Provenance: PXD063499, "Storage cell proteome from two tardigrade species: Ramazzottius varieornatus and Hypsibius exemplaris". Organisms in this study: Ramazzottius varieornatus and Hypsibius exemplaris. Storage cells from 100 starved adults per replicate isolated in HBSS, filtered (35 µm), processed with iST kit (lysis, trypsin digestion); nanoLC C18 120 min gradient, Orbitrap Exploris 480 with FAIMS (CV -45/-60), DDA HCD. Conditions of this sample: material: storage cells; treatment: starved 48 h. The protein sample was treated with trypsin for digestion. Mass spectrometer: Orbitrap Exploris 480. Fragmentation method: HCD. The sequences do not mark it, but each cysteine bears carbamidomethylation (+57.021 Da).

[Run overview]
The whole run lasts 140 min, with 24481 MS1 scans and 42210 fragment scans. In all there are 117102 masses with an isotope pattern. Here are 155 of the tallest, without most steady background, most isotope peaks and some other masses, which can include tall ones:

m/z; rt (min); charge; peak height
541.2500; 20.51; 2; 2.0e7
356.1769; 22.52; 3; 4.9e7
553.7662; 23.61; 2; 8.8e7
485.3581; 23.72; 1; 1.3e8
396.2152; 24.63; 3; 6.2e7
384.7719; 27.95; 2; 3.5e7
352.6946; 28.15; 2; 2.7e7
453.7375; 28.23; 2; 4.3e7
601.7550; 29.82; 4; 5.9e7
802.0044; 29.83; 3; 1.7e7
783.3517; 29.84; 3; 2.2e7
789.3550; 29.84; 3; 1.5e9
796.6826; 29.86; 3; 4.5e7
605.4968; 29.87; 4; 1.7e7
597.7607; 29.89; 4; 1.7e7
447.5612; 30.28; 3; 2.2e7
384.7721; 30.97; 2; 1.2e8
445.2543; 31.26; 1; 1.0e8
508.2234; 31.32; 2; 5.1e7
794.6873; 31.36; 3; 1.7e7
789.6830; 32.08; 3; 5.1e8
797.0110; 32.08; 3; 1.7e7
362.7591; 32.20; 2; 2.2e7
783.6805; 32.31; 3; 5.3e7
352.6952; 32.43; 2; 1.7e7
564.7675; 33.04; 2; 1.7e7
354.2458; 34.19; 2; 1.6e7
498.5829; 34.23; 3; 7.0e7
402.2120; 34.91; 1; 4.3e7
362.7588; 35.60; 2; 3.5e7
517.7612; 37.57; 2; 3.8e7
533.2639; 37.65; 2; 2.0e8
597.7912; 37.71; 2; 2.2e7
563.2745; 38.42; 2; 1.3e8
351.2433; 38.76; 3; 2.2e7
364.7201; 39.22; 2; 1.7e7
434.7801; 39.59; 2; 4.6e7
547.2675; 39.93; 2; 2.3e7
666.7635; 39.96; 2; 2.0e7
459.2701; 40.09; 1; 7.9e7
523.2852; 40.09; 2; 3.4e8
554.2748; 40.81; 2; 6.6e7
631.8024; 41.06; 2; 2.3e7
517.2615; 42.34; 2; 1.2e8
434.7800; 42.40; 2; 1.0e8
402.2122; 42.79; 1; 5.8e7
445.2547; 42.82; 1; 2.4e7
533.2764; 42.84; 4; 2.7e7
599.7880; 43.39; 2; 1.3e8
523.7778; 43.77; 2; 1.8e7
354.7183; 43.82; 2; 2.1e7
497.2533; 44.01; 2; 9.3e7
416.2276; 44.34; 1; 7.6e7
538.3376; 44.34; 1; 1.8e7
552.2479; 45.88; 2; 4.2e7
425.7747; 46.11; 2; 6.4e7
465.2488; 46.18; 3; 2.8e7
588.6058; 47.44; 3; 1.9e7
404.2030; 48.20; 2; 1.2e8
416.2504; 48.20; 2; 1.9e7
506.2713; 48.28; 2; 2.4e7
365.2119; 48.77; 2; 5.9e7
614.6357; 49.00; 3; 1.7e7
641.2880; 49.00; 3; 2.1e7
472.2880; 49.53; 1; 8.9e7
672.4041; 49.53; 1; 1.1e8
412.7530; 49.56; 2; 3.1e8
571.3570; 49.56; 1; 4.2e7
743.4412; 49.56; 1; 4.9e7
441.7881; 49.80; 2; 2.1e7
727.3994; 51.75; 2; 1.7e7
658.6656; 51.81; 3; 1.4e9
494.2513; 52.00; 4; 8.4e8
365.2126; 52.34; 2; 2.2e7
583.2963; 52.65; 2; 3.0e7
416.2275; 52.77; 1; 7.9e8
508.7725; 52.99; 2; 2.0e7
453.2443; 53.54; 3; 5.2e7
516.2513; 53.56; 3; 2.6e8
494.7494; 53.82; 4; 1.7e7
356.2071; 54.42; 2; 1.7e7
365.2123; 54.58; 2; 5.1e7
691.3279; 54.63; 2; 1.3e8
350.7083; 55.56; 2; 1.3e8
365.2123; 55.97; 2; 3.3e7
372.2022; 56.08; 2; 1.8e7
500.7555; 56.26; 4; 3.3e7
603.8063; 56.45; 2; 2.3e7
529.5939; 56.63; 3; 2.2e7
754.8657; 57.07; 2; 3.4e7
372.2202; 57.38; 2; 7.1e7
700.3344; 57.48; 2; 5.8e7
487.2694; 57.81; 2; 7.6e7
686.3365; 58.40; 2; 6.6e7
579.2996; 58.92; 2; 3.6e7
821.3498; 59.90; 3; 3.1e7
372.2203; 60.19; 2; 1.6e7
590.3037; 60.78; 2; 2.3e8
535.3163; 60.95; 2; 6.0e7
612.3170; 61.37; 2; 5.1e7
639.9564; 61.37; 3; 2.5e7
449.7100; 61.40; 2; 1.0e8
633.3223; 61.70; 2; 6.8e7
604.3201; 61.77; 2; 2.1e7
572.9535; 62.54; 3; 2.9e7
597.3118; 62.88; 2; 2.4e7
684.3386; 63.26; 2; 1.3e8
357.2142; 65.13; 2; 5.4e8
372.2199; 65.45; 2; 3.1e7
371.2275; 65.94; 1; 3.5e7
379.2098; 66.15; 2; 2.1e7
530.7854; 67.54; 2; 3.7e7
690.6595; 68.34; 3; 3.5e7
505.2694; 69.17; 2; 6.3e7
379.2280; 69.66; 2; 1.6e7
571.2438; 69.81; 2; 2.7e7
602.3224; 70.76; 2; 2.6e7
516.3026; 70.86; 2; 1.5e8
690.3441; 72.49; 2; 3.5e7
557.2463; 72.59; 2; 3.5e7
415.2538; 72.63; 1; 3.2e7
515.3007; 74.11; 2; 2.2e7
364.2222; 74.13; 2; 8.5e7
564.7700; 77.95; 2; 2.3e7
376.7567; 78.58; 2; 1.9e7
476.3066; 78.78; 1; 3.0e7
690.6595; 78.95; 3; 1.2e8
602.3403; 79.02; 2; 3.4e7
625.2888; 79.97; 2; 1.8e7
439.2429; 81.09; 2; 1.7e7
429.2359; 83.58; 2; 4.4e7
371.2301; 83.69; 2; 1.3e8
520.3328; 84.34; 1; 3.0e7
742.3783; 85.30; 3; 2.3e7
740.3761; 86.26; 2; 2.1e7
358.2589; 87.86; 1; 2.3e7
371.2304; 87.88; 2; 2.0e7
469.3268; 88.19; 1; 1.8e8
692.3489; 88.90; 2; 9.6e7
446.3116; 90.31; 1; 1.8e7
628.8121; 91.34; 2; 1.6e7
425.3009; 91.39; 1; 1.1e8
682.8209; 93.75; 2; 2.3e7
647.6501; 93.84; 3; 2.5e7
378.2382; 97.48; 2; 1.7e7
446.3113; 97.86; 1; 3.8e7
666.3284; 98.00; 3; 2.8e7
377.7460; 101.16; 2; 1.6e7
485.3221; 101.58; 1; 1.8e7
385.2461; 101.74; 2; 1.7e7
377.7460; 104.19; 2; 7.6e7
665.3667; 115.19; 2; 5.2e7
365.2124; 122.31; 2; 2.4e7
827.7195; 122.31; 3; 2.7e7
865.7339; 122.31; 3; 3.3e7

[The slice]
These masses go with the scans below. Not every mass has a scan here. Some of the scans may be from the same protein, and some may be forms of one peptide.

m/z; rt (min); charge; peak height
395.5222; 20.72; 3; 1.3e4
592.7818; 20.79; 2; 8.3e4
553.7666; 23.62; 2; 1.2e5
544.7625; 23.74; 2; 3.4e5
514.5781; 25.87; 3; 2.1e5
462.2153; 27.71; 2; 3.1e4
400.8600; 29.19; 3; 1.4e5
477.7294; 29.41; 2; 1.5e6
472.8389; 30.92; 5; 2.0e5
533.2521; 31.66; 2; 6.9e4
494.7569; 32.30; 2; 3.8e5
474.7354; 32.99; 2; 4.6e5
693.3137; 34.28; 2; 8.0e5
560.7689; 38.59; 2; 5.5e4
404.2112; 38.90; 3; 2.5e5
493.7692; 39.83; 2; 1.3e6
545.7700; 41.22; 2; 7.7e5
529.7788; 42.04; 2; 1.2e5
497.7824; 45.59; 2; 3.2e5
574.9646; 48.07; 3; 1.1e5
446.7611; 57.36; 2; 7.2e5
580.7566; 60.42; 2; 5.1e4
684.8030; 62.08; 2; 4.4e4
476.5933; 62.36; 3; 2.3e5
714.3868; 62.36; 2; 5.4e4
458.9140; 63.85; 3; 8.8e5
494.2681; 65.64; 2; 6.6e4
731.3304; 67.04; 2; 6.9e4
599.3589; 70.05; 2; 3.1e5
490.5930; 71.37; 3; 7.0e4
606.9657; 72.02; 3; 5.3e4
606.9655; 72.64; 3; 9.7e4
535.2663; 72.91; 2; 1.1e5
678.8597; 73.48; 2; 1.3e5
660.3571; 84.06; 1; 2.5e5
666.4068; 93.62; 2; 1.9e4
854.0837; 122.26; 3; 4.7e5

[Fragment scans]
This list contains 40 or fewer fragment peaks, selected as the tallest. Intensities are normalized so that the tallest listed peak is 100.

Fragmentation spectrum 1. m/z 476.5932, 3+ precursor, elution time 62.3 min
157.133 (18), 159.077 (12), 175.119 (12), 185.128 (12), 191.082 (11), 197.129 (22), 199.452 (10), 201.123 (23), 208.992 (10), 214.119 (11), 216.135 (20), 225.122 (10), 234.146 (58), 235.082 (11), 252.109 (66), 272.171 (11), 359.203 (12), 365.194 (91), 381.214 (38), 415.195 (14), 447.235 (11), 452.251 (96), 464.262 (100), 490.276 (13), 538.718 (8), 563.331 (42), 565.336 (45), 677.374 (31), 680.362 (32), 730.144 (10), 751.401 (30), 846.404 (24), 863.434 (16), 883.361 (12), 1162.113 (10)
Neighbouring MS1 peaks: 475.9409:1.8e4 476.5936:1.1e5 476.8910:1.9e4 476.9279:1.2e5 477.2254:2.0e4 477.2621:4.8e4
Call: NHIVVNADIAFSK, almost certain
Source protein: Large ribosomal subunit protein eL22 (RvY_03409-1, A0A1D1UY72, Ramazzottius varieornatus)
Annotation:
m/z 157.133: IA-CO internal
m/z 185.128: IA internal
m/z 214.119: VN internal
m/z 216.135: y2-H2O
m/z 234.146: y2
m/z 235.082: b2-NH3
m/z 252.109: b2
m/z 365.194: b3
m/z 381.214: y3
m/z 447.235: b4-NH3
m/z 452.251: y4
m/z 464.262: b4
m/z 563.331: b5
m/z 565.336: y5
m/z 677.374: b6
m/z 680.362: y6
m/z 751.401: y7
m/z 846.404: b8-NH3
m/z 863.434: b8

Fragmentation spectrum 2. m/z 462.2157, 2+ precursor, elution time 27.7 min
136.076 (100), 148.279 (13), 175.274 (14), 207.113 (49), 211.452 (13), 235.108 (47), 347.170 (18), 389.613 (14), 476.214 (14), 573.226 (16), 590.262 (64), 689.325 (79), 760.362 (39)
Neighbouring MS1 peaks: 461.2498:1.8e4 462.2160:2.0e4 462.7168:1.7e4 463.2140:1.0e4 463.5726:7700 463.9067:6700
Call: YAVNEGDR, almost certain
Source protein: Neuroglian (BV898_06991, A0A1W0WUQ2)
Annotation:
m/z 136.076: Y immonium
m/z 207.113: a2
m/z 235.108: b2
m/z 347.170: y3
m/z 476.214: y4
m/z 573.226: y5-NH3
m/z 590.262: y5
m/z 689.325: y6
m/z 760.362: y7

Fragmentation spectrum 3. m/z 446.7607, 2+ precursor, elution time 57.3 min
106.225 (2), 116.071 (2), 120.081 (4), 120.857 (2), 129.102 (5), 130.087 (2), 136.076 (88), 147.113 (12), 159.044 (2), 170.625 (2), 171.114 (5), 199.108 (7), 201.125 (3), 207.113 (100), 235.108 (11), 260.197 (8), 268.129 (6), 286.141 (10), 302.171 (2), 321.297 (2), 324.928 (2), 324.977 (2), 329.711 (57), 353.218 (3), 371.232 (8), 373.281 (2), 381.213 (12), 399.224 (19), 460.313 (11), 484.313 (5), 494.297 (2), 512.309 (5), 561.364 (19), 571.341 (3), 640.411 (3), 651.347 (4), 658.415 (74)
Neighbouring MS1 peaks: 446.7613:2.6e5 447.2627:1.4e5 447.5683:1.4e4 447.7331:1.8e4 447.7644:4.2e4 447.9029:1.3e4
Call: AYPTSILK, highly likely
Source protein: 60S ribosomal protein L32 (BV898_17479, A0A9X6RM28)
Annotation:
m/z 129.102: y1-H2O
m/z 130.087: y1-NH3
m/z 136.076: Y immonium
m/z 147.113: y1
m/z 171.114: PT-CO internal
m/z 199.108: PT internal
m/z 201.125: SI internal
m/z 207.113: a2
m/z 235.108: b2
m/z 260.197: y2
m/z 268.129: PTS-H2O internal
m/z 286.141: PTS internal
m/z 302.171: TSI internal
m/z 329.711: y6²⁺
m/z 373.281: y3
m/z 399.224: PTSI internal
m/z 460.313: y4
m/z 512.309: PTSIL internal
m/z 561.364: y5
m/z 640.411: y6-H2O
m/z 658.415: y6

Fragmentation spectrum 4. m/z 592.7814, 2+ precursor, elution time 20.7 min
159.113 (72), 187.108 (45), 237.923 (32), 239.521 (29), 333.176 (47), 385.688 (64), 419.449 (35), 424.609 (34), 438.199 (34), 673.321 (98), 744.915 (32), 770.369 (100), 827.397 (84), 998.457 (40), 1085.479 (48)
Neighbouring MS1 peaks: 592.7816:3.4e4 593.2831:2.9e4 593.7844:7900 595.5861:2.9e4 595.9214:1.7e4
Call: VSGNGPPGAN(+0.98)GEK, highly likely
Source protein: Secreted protein (BV898_01687, A0A1W0XB42)
Annotation:
m/z 159.113: a2
m/z 187.108: b2
m/z 333.176: y3
m/z 385.688: y8²⁺
m/z 438.199: PPGAN(+0.98) internal
m/z 673.321: y7
m/z 770.369: y8
m/z 827.397: y9
m/z 998.457: y11
m/z 1085.479: y12

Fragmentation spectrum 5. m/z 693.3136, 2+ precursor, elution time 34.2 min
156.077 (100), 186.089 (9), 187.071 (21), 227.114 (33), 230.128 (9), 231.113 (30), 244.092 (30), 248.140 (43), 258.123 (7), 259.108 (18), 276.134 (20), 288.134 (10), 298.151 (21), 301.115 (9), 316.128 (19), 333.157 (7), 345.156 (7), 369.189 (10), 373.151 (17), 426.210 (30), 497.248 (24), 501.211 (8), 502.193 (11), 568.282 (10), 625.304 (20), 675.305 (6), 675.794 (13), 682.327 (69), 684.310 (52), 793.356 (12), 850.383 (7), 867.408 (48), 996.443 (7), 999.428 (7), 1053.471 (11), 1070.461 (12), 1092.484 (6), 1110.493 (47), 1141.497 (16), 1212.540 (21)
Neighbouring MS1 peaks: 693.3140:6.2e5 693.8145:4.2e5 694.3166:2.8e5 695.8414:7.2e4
Call: QFGGEGQGGAAGAAAH, almost certain
Source protein: Small ribosomal subunit protein eS17 (BV898_04849, A0A1W0X0V8)
Annotation:
m/z 156.077: y1
m/z 186.089: GQ internal
m/z 187.071: GE internal
m/z 227.114: y2
m/z 244.092: GGE internal
m/z 248.140: a2
m/z 258.123: b2-H2O
m/z 259.108: b2-NH3
m/z 276.134: b2
m/z 298.151: y3
m/z 301.115: GGEG internal
m/z 316.128: b3-NH3
m/z 333.157: b3
m/z 369.189: y4
m/z 373.151: b4-NH3
m/z 426.210: y5
m/z 497.248: y6
m/z 501.211: b5-H2O
m/z 502.193: b5-NH3
m/z 568.282: y7
m/z 625.304: y8
m/z 682.327: y9
m/z 684.310: prec-H2O²⁺
m/z 793.356: y10-NH3
m/z 850.383: y11-NH3
m/z 867.408: y11
m/z 996.443: y12
m/z 999.428: b12-H2O
m/z 1053.471: y13
m/z 1070.461: b13-H2O
m/z 1092.484: y14-H2O
m/z 1110.493: y14
m/z 1141.497: b14-H2O
m/z 1212.540: b15-H2O

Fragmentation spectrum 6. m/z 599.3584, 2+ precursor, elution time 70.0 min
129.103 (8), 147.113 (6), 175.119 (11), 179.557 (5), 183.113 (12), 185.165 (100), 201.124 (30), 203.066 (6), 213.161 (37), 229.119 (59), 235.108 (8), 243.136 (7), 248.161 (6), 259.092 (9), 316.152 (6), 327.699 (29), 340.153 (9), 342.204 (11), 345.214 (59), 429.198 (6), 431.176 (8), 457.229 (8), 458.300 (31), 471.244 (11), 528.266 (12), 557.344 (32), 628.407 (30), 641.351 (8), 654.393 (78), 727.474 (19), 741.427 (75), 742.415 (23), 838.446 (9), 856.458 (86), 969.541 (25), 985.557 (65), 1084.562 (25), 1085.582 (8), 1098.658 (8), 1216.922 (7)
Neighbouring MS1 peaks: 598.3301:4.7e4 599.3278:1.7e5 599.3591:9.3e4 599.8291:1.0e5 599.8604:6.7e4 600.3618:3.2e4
Call: VIEEVAVLPTK, almost certain
Source protein: Small ribosomal subunit protein eS17 (BV898_04849, A0A1W0X0V8)
Annotation:
m/z 129.103: y1-H2O
m/z 147.113: y1
m/z 185.165: a2
m/z 213.161: b2
m/z 248.161: y2
m/z 342.204: b3
m/z 345.214: y3
m/z 429.198: EEVA internal
m/z 458.300: y4
m/z 471.244: b4
m/z 628.407: y6
m/z 641.351: b6
m/z 727.474: y7
m/z 985.557: y9
m/z 1098.658: y10

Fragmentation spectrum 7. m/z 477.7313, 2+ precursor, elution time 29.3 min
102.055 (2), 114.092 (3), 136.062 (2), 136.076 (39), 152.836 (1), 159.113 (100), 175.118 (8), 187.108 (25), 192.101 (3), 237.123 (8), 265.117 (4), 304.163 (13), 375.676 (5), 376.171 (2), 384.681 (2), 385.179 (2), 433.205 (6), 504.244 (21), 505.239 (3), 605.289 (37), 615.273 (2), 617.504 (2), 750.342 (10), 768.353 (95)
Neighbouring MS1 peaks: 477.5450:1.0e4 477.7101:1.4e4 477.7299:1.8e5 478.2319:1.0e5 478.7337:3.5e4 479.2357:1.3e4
Call: SVYTAEER, almost certain
Source protein: LIM zinc-binding domain-containing protein (RvY_01180-1, A0A1D1UIZ4, Ramazzottius varieornatus)
Annotation:
m/z 102.055: E immonium
m/z 136.076: Y immonium
m/z 159.113: a2
m/z 175.118: y1
m/z 187.108: b2
m/z 237.123: YT-CO internal
m/z 265.117: YT internal
m/z 304.163: y2
m/z 375.676: y6-H2O²⁺
m/z 376.171: y6-NH3²⁺
m/z 384.681: y6²⁺
m/z 433.205: y3
m/z 504.244: y4
m/z 605.289: y5
m/z 750.342: y6-H2O
m/z 768.353: y6

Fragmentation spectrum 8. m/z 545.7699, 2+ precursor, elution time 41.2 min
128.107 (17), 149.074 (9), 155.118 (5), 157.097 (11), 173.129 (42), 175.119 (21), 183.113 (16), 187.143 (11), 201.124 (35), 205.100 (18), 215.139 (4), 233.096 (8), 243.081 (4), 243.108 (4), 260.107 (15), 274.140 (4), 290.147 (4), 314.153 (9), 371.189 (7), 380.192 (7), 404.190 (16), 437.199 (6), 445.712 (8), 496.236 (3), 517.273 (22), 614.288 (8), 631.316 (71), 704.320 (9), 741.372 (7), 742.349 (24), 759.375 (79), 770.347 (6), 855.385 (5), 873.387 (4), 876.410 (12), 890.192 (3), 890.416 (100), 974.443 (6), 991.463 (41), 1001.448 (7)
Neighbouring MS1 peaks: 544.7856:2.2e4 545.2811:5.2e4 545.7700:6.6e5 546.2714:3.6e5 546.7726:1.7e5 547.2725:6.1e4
Call: VTMQNLNDR, almost certain
Annotation:
m/z 173.129: a2
m/z 175.119: y1
m/z 183.113: b2-H2O
m/z 201.124: b2
m/z 205.100: TM-CO internal
m/z 233.096: TM internal
m/z 243.108: QN internal
m/z 260.107: MQ internal
m/z 290.147: y2
m/z 314.153: b3-H2O
m/z 371.189: y6-H2O²⁺
m/z 380.192: y6²⁺
m/z 404.190: y3
m/z 437.199: y7-NH3²⁺
m/z 445.712: y7²⁺
m/z 496.236: y8²⁺
m/z 517.273: y4
m/z 614.288: y5-NH3
m/z 631.316: y5
m/z 741.372: y6-H2O
m/z 742.349: y6-NH3
m/z 759.375: y6
m/z 873.387: y7-NH3
m/z 890.416: y7
m/z 974.443: y8-NH3
m/z 991.463: y8

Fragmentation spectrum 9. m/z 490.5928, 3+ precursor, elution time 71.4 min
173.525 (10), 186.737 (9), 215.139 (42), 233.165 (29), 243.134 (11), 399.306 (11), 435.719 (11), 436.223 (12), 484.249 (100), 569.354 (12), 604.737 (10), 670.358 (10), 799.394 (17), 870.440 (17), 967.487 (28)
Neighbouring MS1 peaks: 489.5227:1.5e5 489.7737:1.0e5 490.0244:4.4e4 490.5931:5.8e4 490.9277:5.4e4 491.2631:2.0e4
Call: ELFIPAEHLDSAK, highly likely
Source protein: Bifunctional 3'-phosphoadenosine 5'-phosphosulfate synthase (BV898_07620, A0A1W0WTB0)
Annotation:
m/z 215.139: a2
m/z 243.134: b2
m/z 435.719: y8²⁺
m/z 436.223: y8²⁺+i
m/z 484.249: y9²⁺
m/z 670.358: y6
m/z 799.394: y7
m/z 870.440: y8
m/z 967.487: y9

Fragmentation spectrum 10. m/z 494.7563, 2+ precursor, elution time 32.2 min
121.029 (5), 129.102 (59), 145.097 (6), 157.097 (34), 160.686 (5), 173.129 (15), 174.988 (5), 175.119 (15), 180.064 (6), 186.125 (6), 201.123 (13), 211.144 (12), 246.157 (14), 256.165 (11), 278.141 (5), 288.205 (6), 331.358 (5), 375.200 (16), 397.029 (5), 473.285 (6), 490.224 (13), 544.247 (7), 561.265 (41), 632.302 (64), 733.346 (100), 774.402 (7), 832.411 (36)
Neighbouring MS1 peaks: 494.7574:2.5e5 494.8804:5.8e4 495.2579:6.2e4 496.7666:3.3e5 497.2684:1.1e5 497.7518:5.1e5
Call: GVVTAADEAR, almost certain
Source protein: E1 ubiquitin-activating enzyme (RvY_18136-1, A0A1D1W4T1, Ramazzottius varieornatus)
Annotation:
m/z 129.102: a2
m/z 157.097: b2
m/z 173.129: VT-CO internal
m/z 175.119: y1
m/z 201.123: VT internal
m/z 246.157: y2
m/z 256.165: b3
m/z 375.200: y3
m/z 490.224: y4
m/z 544.247: y5-NH3
m/z 561.265: y5
m/z 632.302: y6
m/z 733.346: y7
m/z 832.411: y8

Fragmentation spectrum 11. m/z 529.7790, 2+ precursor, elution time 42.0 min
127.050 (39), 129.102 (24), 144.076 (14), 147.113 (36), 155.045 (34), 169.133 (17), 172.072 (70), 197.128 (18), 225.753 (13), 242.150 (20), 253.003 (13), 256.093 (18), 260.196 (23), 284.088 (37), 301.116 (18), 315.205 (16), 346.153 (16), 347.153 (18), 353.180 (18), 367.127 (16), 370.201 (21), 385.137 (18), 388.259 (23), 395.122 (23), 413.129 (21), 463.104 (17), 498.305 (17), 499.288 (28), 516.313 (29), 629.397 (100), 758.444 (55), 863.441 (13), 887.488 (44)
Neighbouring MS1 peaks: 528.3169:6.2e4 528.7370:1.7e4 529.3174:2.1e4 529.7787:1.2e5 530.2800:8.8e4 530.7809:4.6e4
Call: GNEELQQLK, almost certain
Source protein: Uncharacterized protein (BV898_00054, A0A1W0XEX9)
Annotation:
m/z 129.102: y1-H2O
m/z 144.076: a2
m/z 147.113: y1
m/z 155.045: b2-NH3
m/z 172.072: b2
m/z 242.150: LQ internal
m/z 260.196: y2
m/z 284.088: b3-NH3
m/z 301.116: b3
m/z 315.205: y5²⁺
m/z 388.259: y3
m/z 413.129: b4-NH3
m/z 498.305: y4-H2O
m/z 499.288: y4-NH3
m/z 516.313: y4
m/z 629.397: y5
m/z 758.444: y6
m/z 887.488: y7

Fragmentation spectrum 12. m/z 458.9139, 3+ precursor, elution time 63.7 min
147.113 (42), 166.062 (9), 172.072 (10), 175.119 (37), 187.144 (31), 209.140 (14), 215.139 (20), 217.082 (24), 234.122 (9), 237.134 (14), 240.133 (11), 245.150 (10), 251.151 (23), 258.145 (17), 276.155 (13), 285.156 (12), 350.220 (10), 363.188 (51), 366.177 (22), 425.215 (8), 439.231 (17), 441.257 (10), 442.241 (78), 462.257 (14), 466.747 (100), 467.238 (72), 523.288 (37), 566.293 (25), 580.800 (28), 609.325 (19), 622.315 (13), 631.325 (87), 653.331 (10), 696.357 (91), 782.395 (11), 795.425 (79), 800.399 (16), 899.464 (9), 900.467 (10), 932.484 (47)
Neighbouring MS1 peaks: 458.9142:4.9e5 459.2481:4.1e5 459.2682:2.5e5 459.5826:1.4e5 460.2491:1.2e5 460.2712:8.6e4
Call: ITDIHVSFVSEK, almost certain
Source protein: Secreted protein (BV898_01687, A0A1W0XB42)
Annotation:
m/z 147.113: y1
m/z 187.144: a2
m/z 209.140: HV-CO internal
m/z 215.139: b2
m/z 217.082: TD internal
m/z 237.134: HV internal
m/z 251.151: IH internal
m/z 258.145: y2-H2O
m/z 276.155: y2
m/z 350.220: IHV internal
m/z 363.188: y3
m/z 366.177: DIH internal
m/z 462.257: y4
m/z 466.747: y8²⁺
m/z 523.288: y9²⁺
m/z 580.800: y10²⁺
m/z 609.325: y5
m/z 622.315: y11-H2O²⁺
m/z 631.325: y11²⁺
m/z 696.357: y6
m/z 795.425: y7
m/z 932.484: y8

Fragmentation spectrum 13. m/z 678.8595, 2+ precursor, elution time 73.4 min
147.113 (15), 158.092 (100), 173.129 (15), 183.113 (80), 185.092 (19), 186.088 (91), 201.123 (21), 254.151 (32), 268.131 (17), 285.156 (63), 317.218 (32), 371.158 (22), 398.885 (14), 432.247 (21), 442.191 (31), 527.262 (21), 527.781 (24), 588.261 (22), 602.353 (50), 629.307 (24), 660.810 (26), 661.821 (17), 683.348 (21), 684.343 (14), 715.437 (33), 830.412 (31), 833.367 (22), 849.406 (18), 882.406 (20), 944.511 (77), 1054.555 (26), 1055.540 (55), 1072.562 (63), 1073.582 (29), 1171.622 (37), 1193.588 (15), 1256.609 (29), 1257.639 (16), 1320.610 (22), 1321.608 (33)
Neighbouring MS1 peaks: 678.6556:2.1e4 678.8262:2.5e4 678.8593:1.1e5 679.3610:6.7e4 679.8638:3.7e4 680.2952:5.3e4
Call: NAVQNDLGLDGIK, almost certain
Source protein: Uncharacterized protein (BV898_00054, A0A1W0XEX9)
Annotation:
m/z 147.113: y1
m/z 158.092: a2
m/z 186.088: b2
m/z 268.131: b3-NH3
m/z 285.156: b3
m/z 317.218: y3
m/z 432.247: y4
m/z 527.262: b5
m/z 527.781: y10-H2O²⁺
m/z 602.353: y6
m/z 715.437: y7
m/z 944.511: y9
m/z 1054.555: y10-H2O
m/z 1055.540: y10-NH3
m/z 1072.562: y10
m/z 1171.622: y11
m/z 1193.588: b12-NH3

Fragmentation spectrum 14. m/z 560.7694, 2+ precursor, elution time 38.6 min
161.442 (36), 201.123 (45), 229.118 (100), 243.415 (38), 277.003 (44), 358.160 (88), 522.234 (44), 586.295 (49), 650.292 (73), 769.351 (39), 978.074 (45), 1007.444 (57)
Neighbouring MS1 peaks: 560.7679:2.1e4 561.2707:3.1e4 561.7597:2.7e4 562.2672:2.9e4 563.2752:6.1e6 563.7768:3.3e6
Call: IDEIQAEM(+15.99)R, almost certain
Source protein: Major facilitator superfamily (MFS) profile domain-containing protein (RvY_15913-1, A0A1D1VWK5, Ramazzottius varieornatus)
Annotation:
m/z 201.123: a2
m/z 229.118: b2
m/z 358.160: b3
m/z 522.234: y4
m/z 586.295: y5-CH4SO
m/z 650.292: y5
m/z 1007.444: y8

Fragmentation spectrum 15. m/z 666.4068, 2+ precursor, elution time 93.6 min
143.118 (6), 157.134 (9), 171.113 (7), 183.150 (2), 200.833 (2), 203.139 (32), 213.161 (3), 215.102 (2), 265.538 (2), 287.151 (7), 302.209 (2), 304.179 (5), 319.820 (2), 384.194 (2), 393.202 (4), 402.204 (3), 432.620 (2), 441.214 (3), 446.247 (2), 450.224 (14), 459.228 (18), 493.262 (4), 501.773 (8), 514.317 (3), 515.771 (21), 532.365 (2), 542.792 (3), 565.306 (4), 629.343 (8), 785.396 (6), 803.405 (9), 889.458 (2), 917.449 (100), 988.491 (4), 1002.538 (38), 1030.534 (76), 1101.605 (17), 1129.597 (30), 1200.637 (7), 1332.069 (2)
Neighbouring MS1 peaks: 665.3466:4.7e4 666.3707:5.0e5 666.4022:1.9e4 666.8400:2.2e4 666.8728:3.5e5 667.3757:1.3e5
Call: none found
A peptide near this m/z would explain some peaks: FRPLDSSNIVAI/2 at m/z 666.37, with y2 203.139, y3 302.209, b2 304.179, b4 514.317, b5 629.343, b7 803.405, b8 917.449, b9 1030.534, b10 1129.597, b11 1200.637

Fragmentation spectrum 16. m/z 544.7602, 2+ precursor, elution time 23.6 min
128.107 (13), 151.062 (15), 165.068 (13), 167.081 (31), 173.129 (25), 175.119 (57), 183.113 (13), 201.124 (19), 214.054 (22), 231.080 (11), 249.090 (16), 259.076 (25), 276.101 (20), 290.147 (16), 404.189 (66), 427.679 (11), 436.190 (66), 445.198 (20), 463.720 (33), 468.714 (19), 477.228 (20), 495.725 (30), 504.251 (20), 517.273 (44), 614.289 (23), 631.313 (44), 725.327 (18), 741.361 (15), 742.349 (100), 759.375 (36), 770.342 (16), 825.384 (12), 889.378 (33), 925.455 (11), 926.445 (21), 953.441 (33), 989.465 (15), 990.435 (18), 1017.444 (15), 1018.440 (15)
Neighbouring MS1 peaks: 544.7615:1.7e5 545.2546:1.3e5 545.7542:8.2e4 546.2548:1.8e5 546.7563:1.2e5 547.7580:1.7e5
Compared with scan 8, this peptide measures about 2.02 Da lighter. Shared peaks include scan 8's y1, y2, y3, y4, y5 and y6.
Call: VT(-18.01)M(+15.99)QNLNDR, highly likely
Annotation:
m/z 175.119: y1
m/z 183.113: b2
m/z 231.080: T(-18.01)M(+15.99) internal
m/z 276.101: M(+15.99)Q internal
m/z 290.147: y2
m/z 404.189: y3
m/z 445.198: y7-NH3²⁺
m/z 517.273: y4
m/z 614.289: y5-NH3
m/z 631.313: y5
m/z 741.361: y6-H2O
m/z 742.349: y6-NH3
m/z 759.375: y6
m/z 889.378: y7-NH3
m/z 925.455: y8-CH4SO

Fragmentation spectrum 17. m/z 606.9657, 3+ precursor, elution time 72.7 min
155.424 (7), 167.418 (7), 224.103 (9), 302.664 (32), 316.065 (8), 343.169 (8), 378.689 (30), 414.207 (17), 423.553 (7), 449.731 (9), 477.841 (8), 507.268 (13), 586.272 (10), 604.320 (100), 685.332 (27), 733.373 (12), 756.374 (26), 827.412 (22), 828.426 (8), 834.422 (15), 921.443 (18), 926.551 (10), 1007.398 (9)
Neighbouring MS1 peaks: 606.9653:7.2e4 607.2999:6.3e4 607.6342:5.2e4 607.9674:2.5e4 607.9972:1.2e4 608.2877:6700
Call: M(+15.99)PNINVAAASTEPGGAFR, almost certain
Source protein: Small ribosomal subunit protein eS17 (BV898_04849, A0A1W0X0V8)
Annotation:
m/z 302.664: y6²⁺
m/z 507.268: y5
m/z 586.272: b5
m/z 604.320: y6
m/z 685.332: b6
m/z 733.373: y7
m/z 756.374: b7
m/z 827.412: b8
m/z 834.422: y8
m/z 921.443: y9

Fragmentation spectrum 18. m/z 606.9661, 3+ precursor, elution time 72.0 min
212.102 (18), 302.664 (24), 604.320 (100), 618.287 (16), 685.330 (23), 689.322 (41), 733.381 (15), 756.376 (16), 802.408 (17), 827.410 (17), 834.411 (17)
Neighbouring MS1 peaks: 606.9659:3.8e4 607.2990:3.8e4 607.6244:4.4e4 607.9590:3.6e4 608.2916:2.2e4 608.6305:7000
Same precursor as scan 17. Recurring here: scan 17's b6, b7, b8, y6, y6²⁺ and y8.
Call: M(+15.99)PNINVAAASTEPGGAFR, highly likely
Source protein: Small ribosomal subunit protein eS17 (BV898_04849, A0A1W0X0V8)
Annotation:
m/z 212.102: PN internal
m/z 302.664: y6²⁺
m/z 604.320: y6
m/z 685.330: b6
m/z 756.376: b7
m/z 827.410: b8
m/z 834.411: y8

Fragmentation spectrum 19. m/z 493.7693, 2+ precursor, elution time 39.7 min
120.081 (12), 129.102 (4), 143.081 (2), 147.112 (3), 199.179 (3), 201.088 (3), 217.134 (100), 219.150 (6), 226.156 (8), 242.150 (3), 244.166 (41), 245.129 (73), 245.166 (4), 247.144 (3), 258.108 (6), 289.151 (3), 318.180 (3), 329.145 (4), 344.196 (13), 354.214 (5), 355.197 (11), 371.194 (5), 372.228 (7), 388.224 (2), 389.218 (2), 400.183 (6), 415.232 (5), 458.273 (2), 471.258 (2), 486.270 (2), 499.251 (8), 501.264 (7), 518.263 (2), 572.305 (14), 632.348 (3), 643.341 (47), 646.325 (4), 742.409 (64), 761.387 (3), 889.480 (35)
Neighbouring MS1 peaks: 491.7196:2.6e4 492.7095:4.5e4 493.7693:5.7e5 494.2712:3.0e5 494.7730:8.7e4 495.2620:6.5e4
Call: PFVAAEQPK, almost certain
Source protein: LIM zinc-binding domain-containing protein (RvY_01180-1, A0A1D1UIZ4, Ramazzottius varieornatus)
Annotation:
m/z 120.081: F immonium
m/z 129.102: y1-H2O
m/z 143.081: AA internal
m/z 147.112: y1
m/z 201.088: AE internal
m/z 217.134: a2
m/z 219.150: FV-CO internal
m/z 226.156: y2-H2O
m/z 242.150: VAA internal
m/z 244.166: y2
m/z 245.129: b2
m/z 247.144: FV internal
m/z 258.108: EQ internal
m/z 318.180: FVA internal
m/z 329.145: AEQ internal
m/z 344.196: b3
m/z 354.214: y3-H2O
m/z 355.197: y3-NH3
m/z 371.194: VAAE internal
m/z 372.228: y3
m/z 389.218: FVAA internal
m/z 400.183: AAEQ internal
m/z 415.232: b4
m/z 458.273: a5
m/z 486.270: b5
m/z 501.264: y4
m/z 572.305: y5
m/z 643.341: y6
m/z 742.409: y7
m/z 889.480: y8

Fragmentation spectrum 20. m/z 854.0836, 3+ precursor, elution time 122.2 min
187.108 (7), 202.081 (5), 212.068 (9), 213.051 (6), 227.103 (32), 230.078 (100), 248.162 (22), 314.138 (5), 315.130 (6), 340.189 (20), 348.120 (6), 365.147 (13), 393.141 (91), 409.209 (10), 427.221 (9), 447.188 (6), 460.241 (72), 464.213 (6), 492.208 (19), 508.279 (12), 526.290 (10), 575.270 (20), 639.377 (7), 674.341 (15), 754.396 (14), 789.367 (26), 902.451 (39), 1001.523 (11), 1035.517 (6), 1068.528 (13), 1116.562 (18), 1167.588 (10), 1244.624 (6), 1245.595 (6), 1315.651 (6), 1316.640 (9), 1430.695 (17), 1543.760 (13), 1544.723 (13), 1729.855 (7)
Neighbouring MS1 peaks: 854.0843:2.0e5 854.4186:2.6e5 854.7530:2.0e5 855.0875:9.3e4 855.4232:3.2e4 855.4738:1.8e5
Call: DNYVPEISVLDAQDVIDVDPDTK, almost certain
Source protein: Small ribosomal subunit protein eS17 (BV898_04849, A0A1W0X0V8)
Annotation:
m/z 187.108: SV internal
m/z 202.081: a2
m/z 212.068: b2-H2O
m/z 213.051: b2-NH3
m/z 227.103: PE internal
m/z 230.078: b2
m/z 248.162: y2
m/z 314.138: PDT internal
m/z 315.130: DAQ internal
m/z 340.189: PEI internal
m/z 365.147: a3
m/z 393.141: b3
m/z 427.221: PEIS internal
m/z 460.241: y4
m/z 464.213: a4
m/z 492.208: b4
m/z 526.290: PEISV internal
m/z 575.270: y5
m/z 639.377: PEISVL internal
m/z 674.341: y6
m/z 789.367: y7
m/z 902.451: y8
m/z 1001.523: y9
m/z 1116.562: y10
m/z 1244.624: y11
m/z 1245.595: b11
m/z 1315.651: y12
m/z 1316.640: b12
m/z 1543.760: y14
m/z 1729.855: y16

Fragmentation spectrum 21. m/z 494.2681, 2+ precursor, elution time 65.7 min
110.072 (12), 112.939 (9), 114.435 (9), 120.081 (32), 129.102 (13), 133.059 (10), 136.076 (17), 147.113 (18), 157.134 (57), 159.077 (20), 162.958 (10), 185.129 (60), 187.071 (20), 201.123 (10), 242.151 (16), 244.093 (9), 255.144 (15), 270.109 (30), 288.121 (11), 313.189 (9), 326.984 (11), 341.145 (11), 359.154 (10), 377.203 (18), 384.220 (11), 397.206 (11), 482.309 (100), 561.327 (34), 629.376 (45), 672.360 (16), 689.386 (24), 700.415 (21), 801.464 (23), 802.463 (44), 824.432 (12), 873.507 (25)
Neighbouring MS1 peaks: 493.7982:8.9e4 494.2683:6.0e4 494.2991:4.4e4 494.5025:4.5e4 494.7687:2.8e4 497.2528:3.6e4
Call: GETAFPIPR, highly likely
Source protein: NADH dehydrogenase [ubiquinone] 1 alpha subcomplex subunit 7 (BV898_02033, A0A1W0X9J7)
Annotation:
m/z 120.081: F immonium
m/z 159.077: a2
m/z 187.071: b2
m/z 255.144: y2-NH3
m/z 270.109: b3-H2O
m/z 288.121: b3
m/z 341.145: b4-H2O
m/z 359.154: b4
m/z 482.309: y4
m/z 629.376: y5
m/z 700.415: y6
m/z 801.464: y7
Apparently also in the isolation window: LALQALTEK/2 at m/z 493.80, with y1 147.113, b2 185.129, y3 377.203, y5 561.327, y6 689.386, y7 802.463, y8 873.507

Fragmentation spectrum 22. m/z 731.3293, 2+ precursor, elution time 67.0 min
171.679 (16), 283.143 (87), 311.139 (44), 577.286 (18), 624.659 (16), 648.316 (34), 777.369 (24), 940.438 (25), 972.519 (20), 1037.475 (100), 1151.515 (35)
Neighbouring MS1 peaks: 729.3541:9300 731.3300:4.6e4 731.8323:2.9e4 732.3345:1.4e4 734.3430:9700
Call: YFNPYEATAEEK, almost certain
Source protein: maleylacetoacetate isomerase (BV898_03278, A0A1W0X5S3)
Annotation:
m/z 283.143: a2
m/z 311.139: b2
m/z 577.286: y5
m/z 648.316: y6
m/z 777.369: y7
m/z 940.438: y8
m/z 1037.475: y9
m/z 1151.515: y10

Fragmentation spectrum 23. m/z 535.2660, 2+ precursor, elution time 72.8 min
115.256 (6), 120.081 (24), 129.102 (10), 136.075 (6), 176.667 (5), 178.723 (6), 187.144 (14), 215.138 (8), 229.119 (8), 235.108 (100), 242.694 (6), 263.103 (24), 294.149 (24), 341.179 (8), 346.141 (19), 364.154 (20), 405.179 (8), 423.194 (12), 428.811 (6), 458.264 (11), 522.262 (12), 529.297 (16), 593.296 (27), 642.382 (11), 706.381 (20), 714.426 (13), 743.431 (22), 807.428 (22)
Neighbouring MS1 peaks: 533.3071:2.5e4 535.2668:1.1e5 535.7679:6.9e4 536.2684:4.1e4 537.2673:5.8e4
Call: DFTLAVEM(+15.99)K, almost certain
Source protein: Prohibitin (BV898_00701, A0A1W0XEA4)
Annotation:
m/z 120.081: F immonium
m/z 129.102: y1-H2O
m/z 187.144: TL-CO internal
m/z 215.138: TL internal
m/z 229.119: VE internal
m/z 235.108: a2
m/z 263.103: b2
m/z 294.149: y2
m/z 346.141: b3-H2O
m/z 364.154: b3
m/z 405.179: y3-H2O
m/z 423.194: y3
m/z 458.264: y4-CH4SO
m/z 522.262: y4
m/z 529.297: y5-CH4SO
m/z 593.296: y5
m/z 642.382: y6-CH4SO
m/z 706.381: y6
m/z 743.431: y7-CH4SO
m/z 807.428: y7

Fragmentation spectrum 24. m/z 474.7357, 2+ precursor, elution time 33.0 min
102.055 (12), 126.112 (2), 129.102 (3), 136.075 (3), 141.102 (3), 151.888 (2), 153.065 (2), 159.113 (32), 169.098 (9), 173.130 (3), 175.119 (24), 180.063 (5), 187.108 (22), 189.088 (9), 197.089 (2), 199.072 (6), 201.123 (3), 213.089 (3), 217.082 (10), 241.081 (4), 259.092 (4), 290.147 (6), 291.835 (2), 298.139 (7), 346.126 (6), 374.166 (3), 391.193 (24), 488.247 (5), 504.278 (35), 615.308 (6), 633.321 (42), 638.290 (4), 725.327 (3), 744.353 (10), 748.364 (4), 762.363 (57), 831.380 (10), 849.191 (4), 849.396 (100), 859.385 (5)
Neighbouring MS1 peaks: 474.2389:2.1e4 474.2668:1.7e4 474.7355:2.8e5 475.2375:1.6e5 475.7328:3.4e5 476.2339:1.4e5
Call: VSEELTDR, almost certain
Source protein: Prohibitin (BV898_00701, A0A1W0XEA4)
Annotation:
m/z 102.055: E immonium
m/z 159.113: a2
m/z 169.098: b2-H2O
m/z 175.119: y1
m/z 187.108: b2
m/z 189.088: SE-CO internal
m/z 199.072: SE-H2O internal
m/z 217.082: SE internal
m/z 241.081: EE-H2O internal
m/z 259.092: EE internal
m/z 290.147: y2
m/z 298.139: b3-H2O
m/z 346.126: SEE internal
m/z 374.166: y3-NH3
m/z 391.193: y3
m/z 504.278: y4
m/z 615.308: y5-H2O
m/z 633.321: y5
m/z 744.353: y6-H2O
m/z 762.363: y6
m/z 831.380: y7-H2O
m/z 849.396: y7

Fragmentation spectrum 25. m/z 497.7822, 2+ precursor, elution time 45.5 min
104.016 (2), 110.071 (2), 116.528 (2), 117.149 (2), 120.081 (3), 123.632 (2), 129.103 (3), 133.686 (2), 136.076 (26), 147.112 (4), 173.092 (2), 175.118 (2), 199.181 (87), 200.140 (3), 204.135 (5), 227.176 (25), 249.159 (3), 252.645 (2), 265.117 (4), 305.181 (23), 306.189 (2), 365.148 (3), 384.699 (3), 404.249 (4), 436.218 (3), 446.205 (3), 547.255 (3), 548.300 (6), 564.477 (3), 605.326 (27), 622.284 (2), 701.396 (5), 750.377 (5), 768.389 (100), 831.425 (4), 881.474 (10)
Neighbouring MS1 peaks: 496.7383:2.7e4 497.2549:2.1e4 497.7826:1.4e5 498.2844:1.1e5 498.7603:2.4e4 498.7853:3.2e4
Call: IIYGGSVTGK, almost certain
Source protein: Triosephosphate isomerase (RvY_15542-1, A0A1D1VWH4, Ramazzottius varieornatus)
Annotation:
m/z 129.103: y1-H2O
m/z 136.076: Y immonium
m/z 147.112: y1
m/z 199.181: a2
m/z 204.135: y2
m/z 227.176: b2
m/z 305.181: y3
m/z 365.148: YGGS internal
m/z 384.699: y8²⁺
m/z 404.249: y4
m/z 548.300: y6
m/z 605.326: y7
m/z 750.377: y8-H2O
m/z 768.389: y8
m/z 881.474: y9

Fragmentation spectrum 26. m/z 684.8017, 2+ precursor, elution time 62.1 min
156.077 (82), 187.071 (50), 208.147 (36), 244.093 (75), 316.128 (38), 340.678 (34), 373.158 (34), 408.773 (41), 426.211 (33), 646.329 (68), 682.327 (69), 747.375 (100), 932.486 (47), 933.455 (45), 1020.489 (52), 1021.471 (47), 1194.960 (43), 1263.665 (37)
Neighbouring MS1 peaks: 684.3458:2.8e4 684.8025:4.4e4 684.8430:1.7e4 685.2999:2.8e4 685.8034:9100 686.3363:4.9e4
Relative to scan 5, the neutral mass is about 17.02 Da lighter. The peaks in common include that scan's y1, y5 and y9. Shifted by that mass: scan 5's b3 to 316.128.
Call: (-17.03)-QFGGEGQGGAAGAAAH, highly likely
Source protein: Small ribosomal subunit protein eS17 (BV898_04849, A0A1W0X0V8)
Annotation:
m/z 156.077: y1
m/z 244.093: GGE internal
m/z 316.128: b3
m/z 373.158: b4
m/z 426.211: y5
m/z 682.327: y9

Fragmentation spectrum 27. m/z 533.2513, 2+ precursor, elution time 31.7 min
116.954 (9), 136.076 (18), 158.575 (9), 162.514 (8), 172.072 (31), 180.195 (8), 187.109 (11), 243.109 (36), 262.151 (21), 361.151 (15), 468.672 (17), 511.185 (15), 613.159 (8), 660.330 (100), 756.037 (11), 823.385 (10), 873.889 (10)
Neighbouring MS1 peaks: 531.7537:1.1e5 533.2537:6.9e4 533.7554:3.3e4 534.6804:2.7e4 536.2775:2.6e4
Call: GNAYPVSDSR, highly likely
Source protein: ZP domain-containing protein (BV898_07381, A0A1W0WTN5)
Annotation:
m/z 136.076: Y immonium
m/z 172.072: b2
m/z 187.109: VS internal
m/z 243.109: b3
m/z 262.151: y2
m/z 660.330: y6
m/z 823.385: y7

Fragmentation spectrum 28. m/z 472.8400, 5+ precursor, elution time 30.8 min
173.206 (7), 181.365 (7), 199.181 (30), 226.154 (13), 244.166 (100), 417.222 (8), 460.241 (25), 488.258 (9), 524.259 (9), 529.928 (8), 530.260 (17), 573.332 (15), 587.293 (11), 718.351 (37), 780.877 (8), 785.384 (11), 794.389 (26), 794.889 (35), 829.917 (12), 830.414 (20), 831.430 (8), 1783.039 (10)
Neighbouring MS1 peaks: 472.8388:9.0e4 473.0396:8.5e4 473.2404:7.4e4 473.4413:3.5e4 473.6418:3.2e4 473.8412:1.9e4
Call: KPYSHGVEHHTISGGAEITDPK, highly likely
Source protein: Uncharacterized protein (RvY_04858-1, A0A1D1UT19, Ramazzottius varieornatus)
Annotation:
m/z 226.154: b2
m/z 244.166: y2
m/z 460.241: y4
m/z 529.928: b15³⁺
m/z 573.332: y5
m/z 785.384: b15-H2O²⁺
m/z 794.389: b15²⁺
m/z 794.889: b15²⁺+i
m/z 829.917: b16²⁺
m/z 830.414: y8

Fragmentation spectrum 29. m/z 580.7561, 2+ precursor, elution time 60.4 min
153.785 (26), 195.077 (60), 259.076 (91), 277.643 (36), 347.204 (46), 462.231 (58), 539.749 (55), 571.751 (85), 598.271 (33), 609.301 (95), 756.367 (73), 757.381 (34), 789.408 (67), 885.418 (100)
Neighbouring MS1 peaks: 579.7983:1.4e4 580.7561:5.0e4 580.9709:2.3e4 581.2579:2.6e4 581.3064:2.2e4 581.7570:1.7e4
Call: QM(+15.99)EFFDATR, almost certain
Source protein: Bifunctional 3'-phosphoadenosine 5'-phosphosulfate synthase (BV898_07620, A0A1W0WTB0)
Annotation:
m/z 259.076: b2-NH3
m/z 347.204: y3
m/z 462.231: y4
m/z 571.751: prec-H2O²⁺
m/z 609.301: y5
m/z 756.367: y6
m/z 885.418: y7

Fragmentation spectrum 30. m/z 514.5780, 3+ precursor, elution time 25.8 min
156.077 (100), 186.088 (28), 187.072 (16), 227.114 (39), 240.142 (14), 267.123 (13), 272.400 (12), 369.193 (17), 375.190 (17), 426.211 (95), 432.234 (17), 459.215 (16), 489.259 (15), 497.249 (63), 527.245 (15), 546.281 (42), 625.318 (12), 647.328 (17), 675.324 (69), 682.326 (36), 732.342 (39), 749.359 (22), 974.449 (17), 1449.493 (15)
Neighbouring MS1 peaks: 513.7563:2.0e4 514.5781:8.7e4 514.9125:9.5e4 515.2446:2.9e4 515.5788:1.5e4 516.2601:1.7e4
Relative to scan 5, the neutral mass is about 156.10 Da heavier. Recurring here: that scan's y1, y2, y4, y5, y6, y8 and y9. Moved by the same mass: scan 5's b2 to 432.234 (b3 here), b3 to 489.259 (b4 here).
Call: RQFGGEGQGGAAGAAAH, almost certain
Source protein: Small ribosomal subunit protein eS17 (BV898_04849, A0A1W0X0V8)
Annotation:
m/z 156.077: y1
m/z 186.088: GQ internal
m/z 187.072: GE internal
m/z 227.114: y2
m/z 369.193: y4
m/z 426.211: y5
m/z 432.234: b3
m/z 459.215: b9²⁺
m/z 489.259: b4
m/z 497.249: y6
m/z 527.245: y13²⁺
m/z 546.281: b5
m/z 625.318: y8
m/z 647.328: a6
m/z 675.324: b6
m/z 682.326: y9
m/z 732.342: b7
m/z 974.449: b10

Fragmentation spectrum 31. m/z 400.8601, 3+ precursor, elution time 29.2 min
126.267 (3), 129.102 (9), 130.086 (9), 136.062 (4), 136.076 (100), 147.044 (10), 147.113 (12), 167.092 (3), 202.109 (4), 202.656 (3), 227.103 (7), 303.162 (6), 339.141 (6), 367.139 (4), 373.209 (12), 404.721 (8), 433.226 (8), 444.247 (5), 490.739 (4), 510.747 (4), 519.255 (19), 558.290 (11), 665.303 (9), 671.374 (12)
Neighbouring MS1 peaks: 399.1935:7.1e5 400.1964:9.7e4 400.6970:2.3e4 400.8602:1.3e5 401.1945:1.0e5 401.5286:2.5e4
Call: YGDGHINAPEK, almost certain
Source protein: Bifunctional 3'-phosphoadenosine 5'-phosphosulfate synthase (BV898_07620, A0A1W0WTB0)
Annotation:
m/z 129.102: y1-H2O
m/z 130.086: y1-NH3
m/z 136.076: Y immonium
m/z 147.113: y1
m/z 227.103: PE internal
m/z 367.139: GDGH internal
m/z 373.209: y3
m/z 404.721: y7²⁺
m/z 444.247: y4
m/z 490.739: y9²⁺
m/z 510.747: y10-NH3²⁺
m/z 519.255: y10²⁺
m/z 558.290: y5
m/z 671.374: y6

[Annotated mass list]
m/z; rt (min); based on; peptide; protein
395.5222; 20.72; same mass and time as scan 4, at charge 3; VSGNGPPGAN(+0.98)GEK; Secreted protein (A0A1W0XB42)
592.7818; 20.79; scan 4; VSGNGPPGAN(+0.98)GEK; Secreted protein (A0A1W0XB42)
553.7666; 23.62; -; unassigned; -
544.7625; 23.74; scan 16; VT(-18.01)M(+15.99)QNLNDR; -
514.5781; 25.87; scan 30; RQFGGEGQGGAAGAAAH; Small ribosomal subunit protein eS17 (A0A1W0X0V8)
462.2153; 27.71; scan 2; YAVNEGDR; Neuroglian (A0A1W0WUQ2)
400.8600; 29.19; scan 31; YGDGHINAPEK; Bifunctional 3'-phosphoadenosine 5'-phosphosulfate synthase (A0A1W0WTB0)
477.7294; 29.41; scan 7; SVYTAEER; LIM zinc-binding domain-containing protein (A0A1D1UIZ4)
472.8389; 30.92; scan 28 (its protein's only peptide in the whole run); KPYSHGVEHHTISGGAEITDPK; Uncharacterized protein (A0A1D1UT19) (rests on one peptide)
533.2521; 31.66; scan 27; GNAYPVSDSR; ZP domain-containing protein (A0A1W0WTN5)
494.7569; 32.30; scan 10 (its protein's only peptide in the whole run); GVVTAADEAR; E1 ubiquitin-activating enzyme (A0A1D1W4T1) (rests on one peptide)
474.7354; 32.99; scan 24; VSEELTDR; Prohibitin (A0A1W0XEA4)
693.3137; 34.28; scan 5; QFGGEGQGGAAGAAAH; Small ribosomal subunit protein eS17 (A0A1W0X0V8)
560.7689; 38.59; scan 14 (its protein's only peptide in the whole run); IDEIQAEM(+15.99)R; Major facilitator superfamily (MFS) profile domain-containing protein (A0A1D1VWK5) (rests on one peptide)
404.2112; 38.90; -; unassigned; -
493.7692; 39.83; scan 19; PFVAAEQPK; LIM zinc-binding domain-containing protein (A0A1D1UIZ4)
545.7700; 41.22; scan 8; VTMQNLNDR; -
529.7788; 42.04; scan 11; GNEELQQLK; Uncharacterized protein (A0A1W0XEX9)
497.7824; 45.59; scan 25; IIYGGSVTGK; Triosephosphate isomerase (A0A1D1VWH4)
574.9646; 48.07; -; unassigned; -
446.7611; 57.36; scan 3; AYPTSILK; 60S ribosomal protein L32 (A0A9X6RM28)
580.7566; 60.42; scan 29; QM(+15.99)EFFDATR; Bifunctional 3'-phosphoadenosine 5'-phosphosulfate synthase (A0A1W0WTB0)
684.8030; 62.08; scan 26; (-17.03)-QFGGEGQGGAAGAAAH; Small ribosomal subunit protein eS17 (A0A1W0X0V8)
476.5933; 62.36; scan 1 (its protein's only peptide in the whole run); NHIVVNADIAFSK; Large ribosomal subunit protein eL22 (A0A1D1UY72) (rests on one peptide)
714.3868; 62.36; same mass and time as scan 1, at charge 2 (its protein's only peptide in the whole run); NHIVVNADIAFSK; Large ribosomal subunit protein eL22 (A0A1D1UY72) (rests on one peptide)
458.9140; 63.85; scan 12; ITDIHVSFVSEK; Secreted protein (A0A1W0XB42)
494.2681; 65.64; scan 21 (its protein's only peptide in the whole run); GETAFPIPR; NADH dehydrogenase [ubiquinone] 1 alpha subcomplex subunit 7 (A0A1W0X9J7) (rests on one peptide)
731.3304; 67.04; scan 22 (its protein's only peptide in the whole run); YFNPYEATAEEK; maleylacetoacetate isomerase (A0A1W0X5S3) (rests on one peptide)
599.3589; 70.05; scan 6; VIEEVAVLPTK; Small ribosomal subunit protein eS17 (A0A1W0X0V8)
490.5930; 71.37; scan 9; ELFIPAEHLDSAK; Bifunctional 3'-phosphoadenosine 5'-phosphosulfate synthase (A0A1W0WTB0)
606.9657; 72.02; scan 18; M(+15.99)PNINVAAASTEPGGAFR; Small ribosomal subunit protein eS17 (A0A1W0X0V8)
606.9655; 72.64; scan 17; M(+15.99)PNINVAAASTEPGGAFR; Small ribosomal subunit protein eS17 (A0A1W0X0V8)
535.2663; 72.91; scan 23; DFTLAVEM(+15.99)K; Prohibitin (A0A1W0XEA4)
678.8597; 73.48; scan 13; NAVQNDLGLDGIK; Uncharacterized protein (A0A1W0XEX9)
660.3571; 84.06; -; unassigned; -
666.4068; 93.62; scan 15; unassigned; -
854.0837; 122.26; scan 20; DNYVPEISVLDAQDVIDVDPDTK; Small ribosomal subunit protein eS17 (A0A1W0X0V8)

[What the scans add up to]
- Scans 4 and 12: 2 peptides of Secreted protein (BV898_01687, A0A1W0XB42). These scans cover residues 68-79 and 91-103 of its 154 residues.
- Scans 5, 6, 17, 18, 20, 26 and 30: 5 peptides of Small ribosomal subunit protein eS17 (BV898_04849, A0A1W0X0V8). These scans cover residues 34-44, 82-104, 117-134 and 145-161 of its 161 residues.
- Scans 7 and 19: 2 peptides of LIM zinc-binding domain-containing protein (RvY_01180-1, A0A1D1UIZ4, Ramazzottius varieornatus). These scans cover residues 2-10 and 17-24 of its 105 residues.
- Scans 9, 29 and 31: 3 peptides of Bifunctional 3'-phosphoadenosine 5'-phosphosulfate synthase (BV898_07620, A0A1W0WTB0). These scans cover residues 7-17, 230-242 and 565-573 of its 616 residues.
- Scans 11 and 13: 2 peptides of Uncharacterized protein (BV898_00054, A0A1W0XEX9). These scans cover residues 214-226 and 249-257 of its 355 residues.
- Scans 23 and 24: 2 peptides of Prohibitin (BV898_00701, A0A1W0XEA4). These scans cover residues 149-156 and 177-185 of its 271 residues.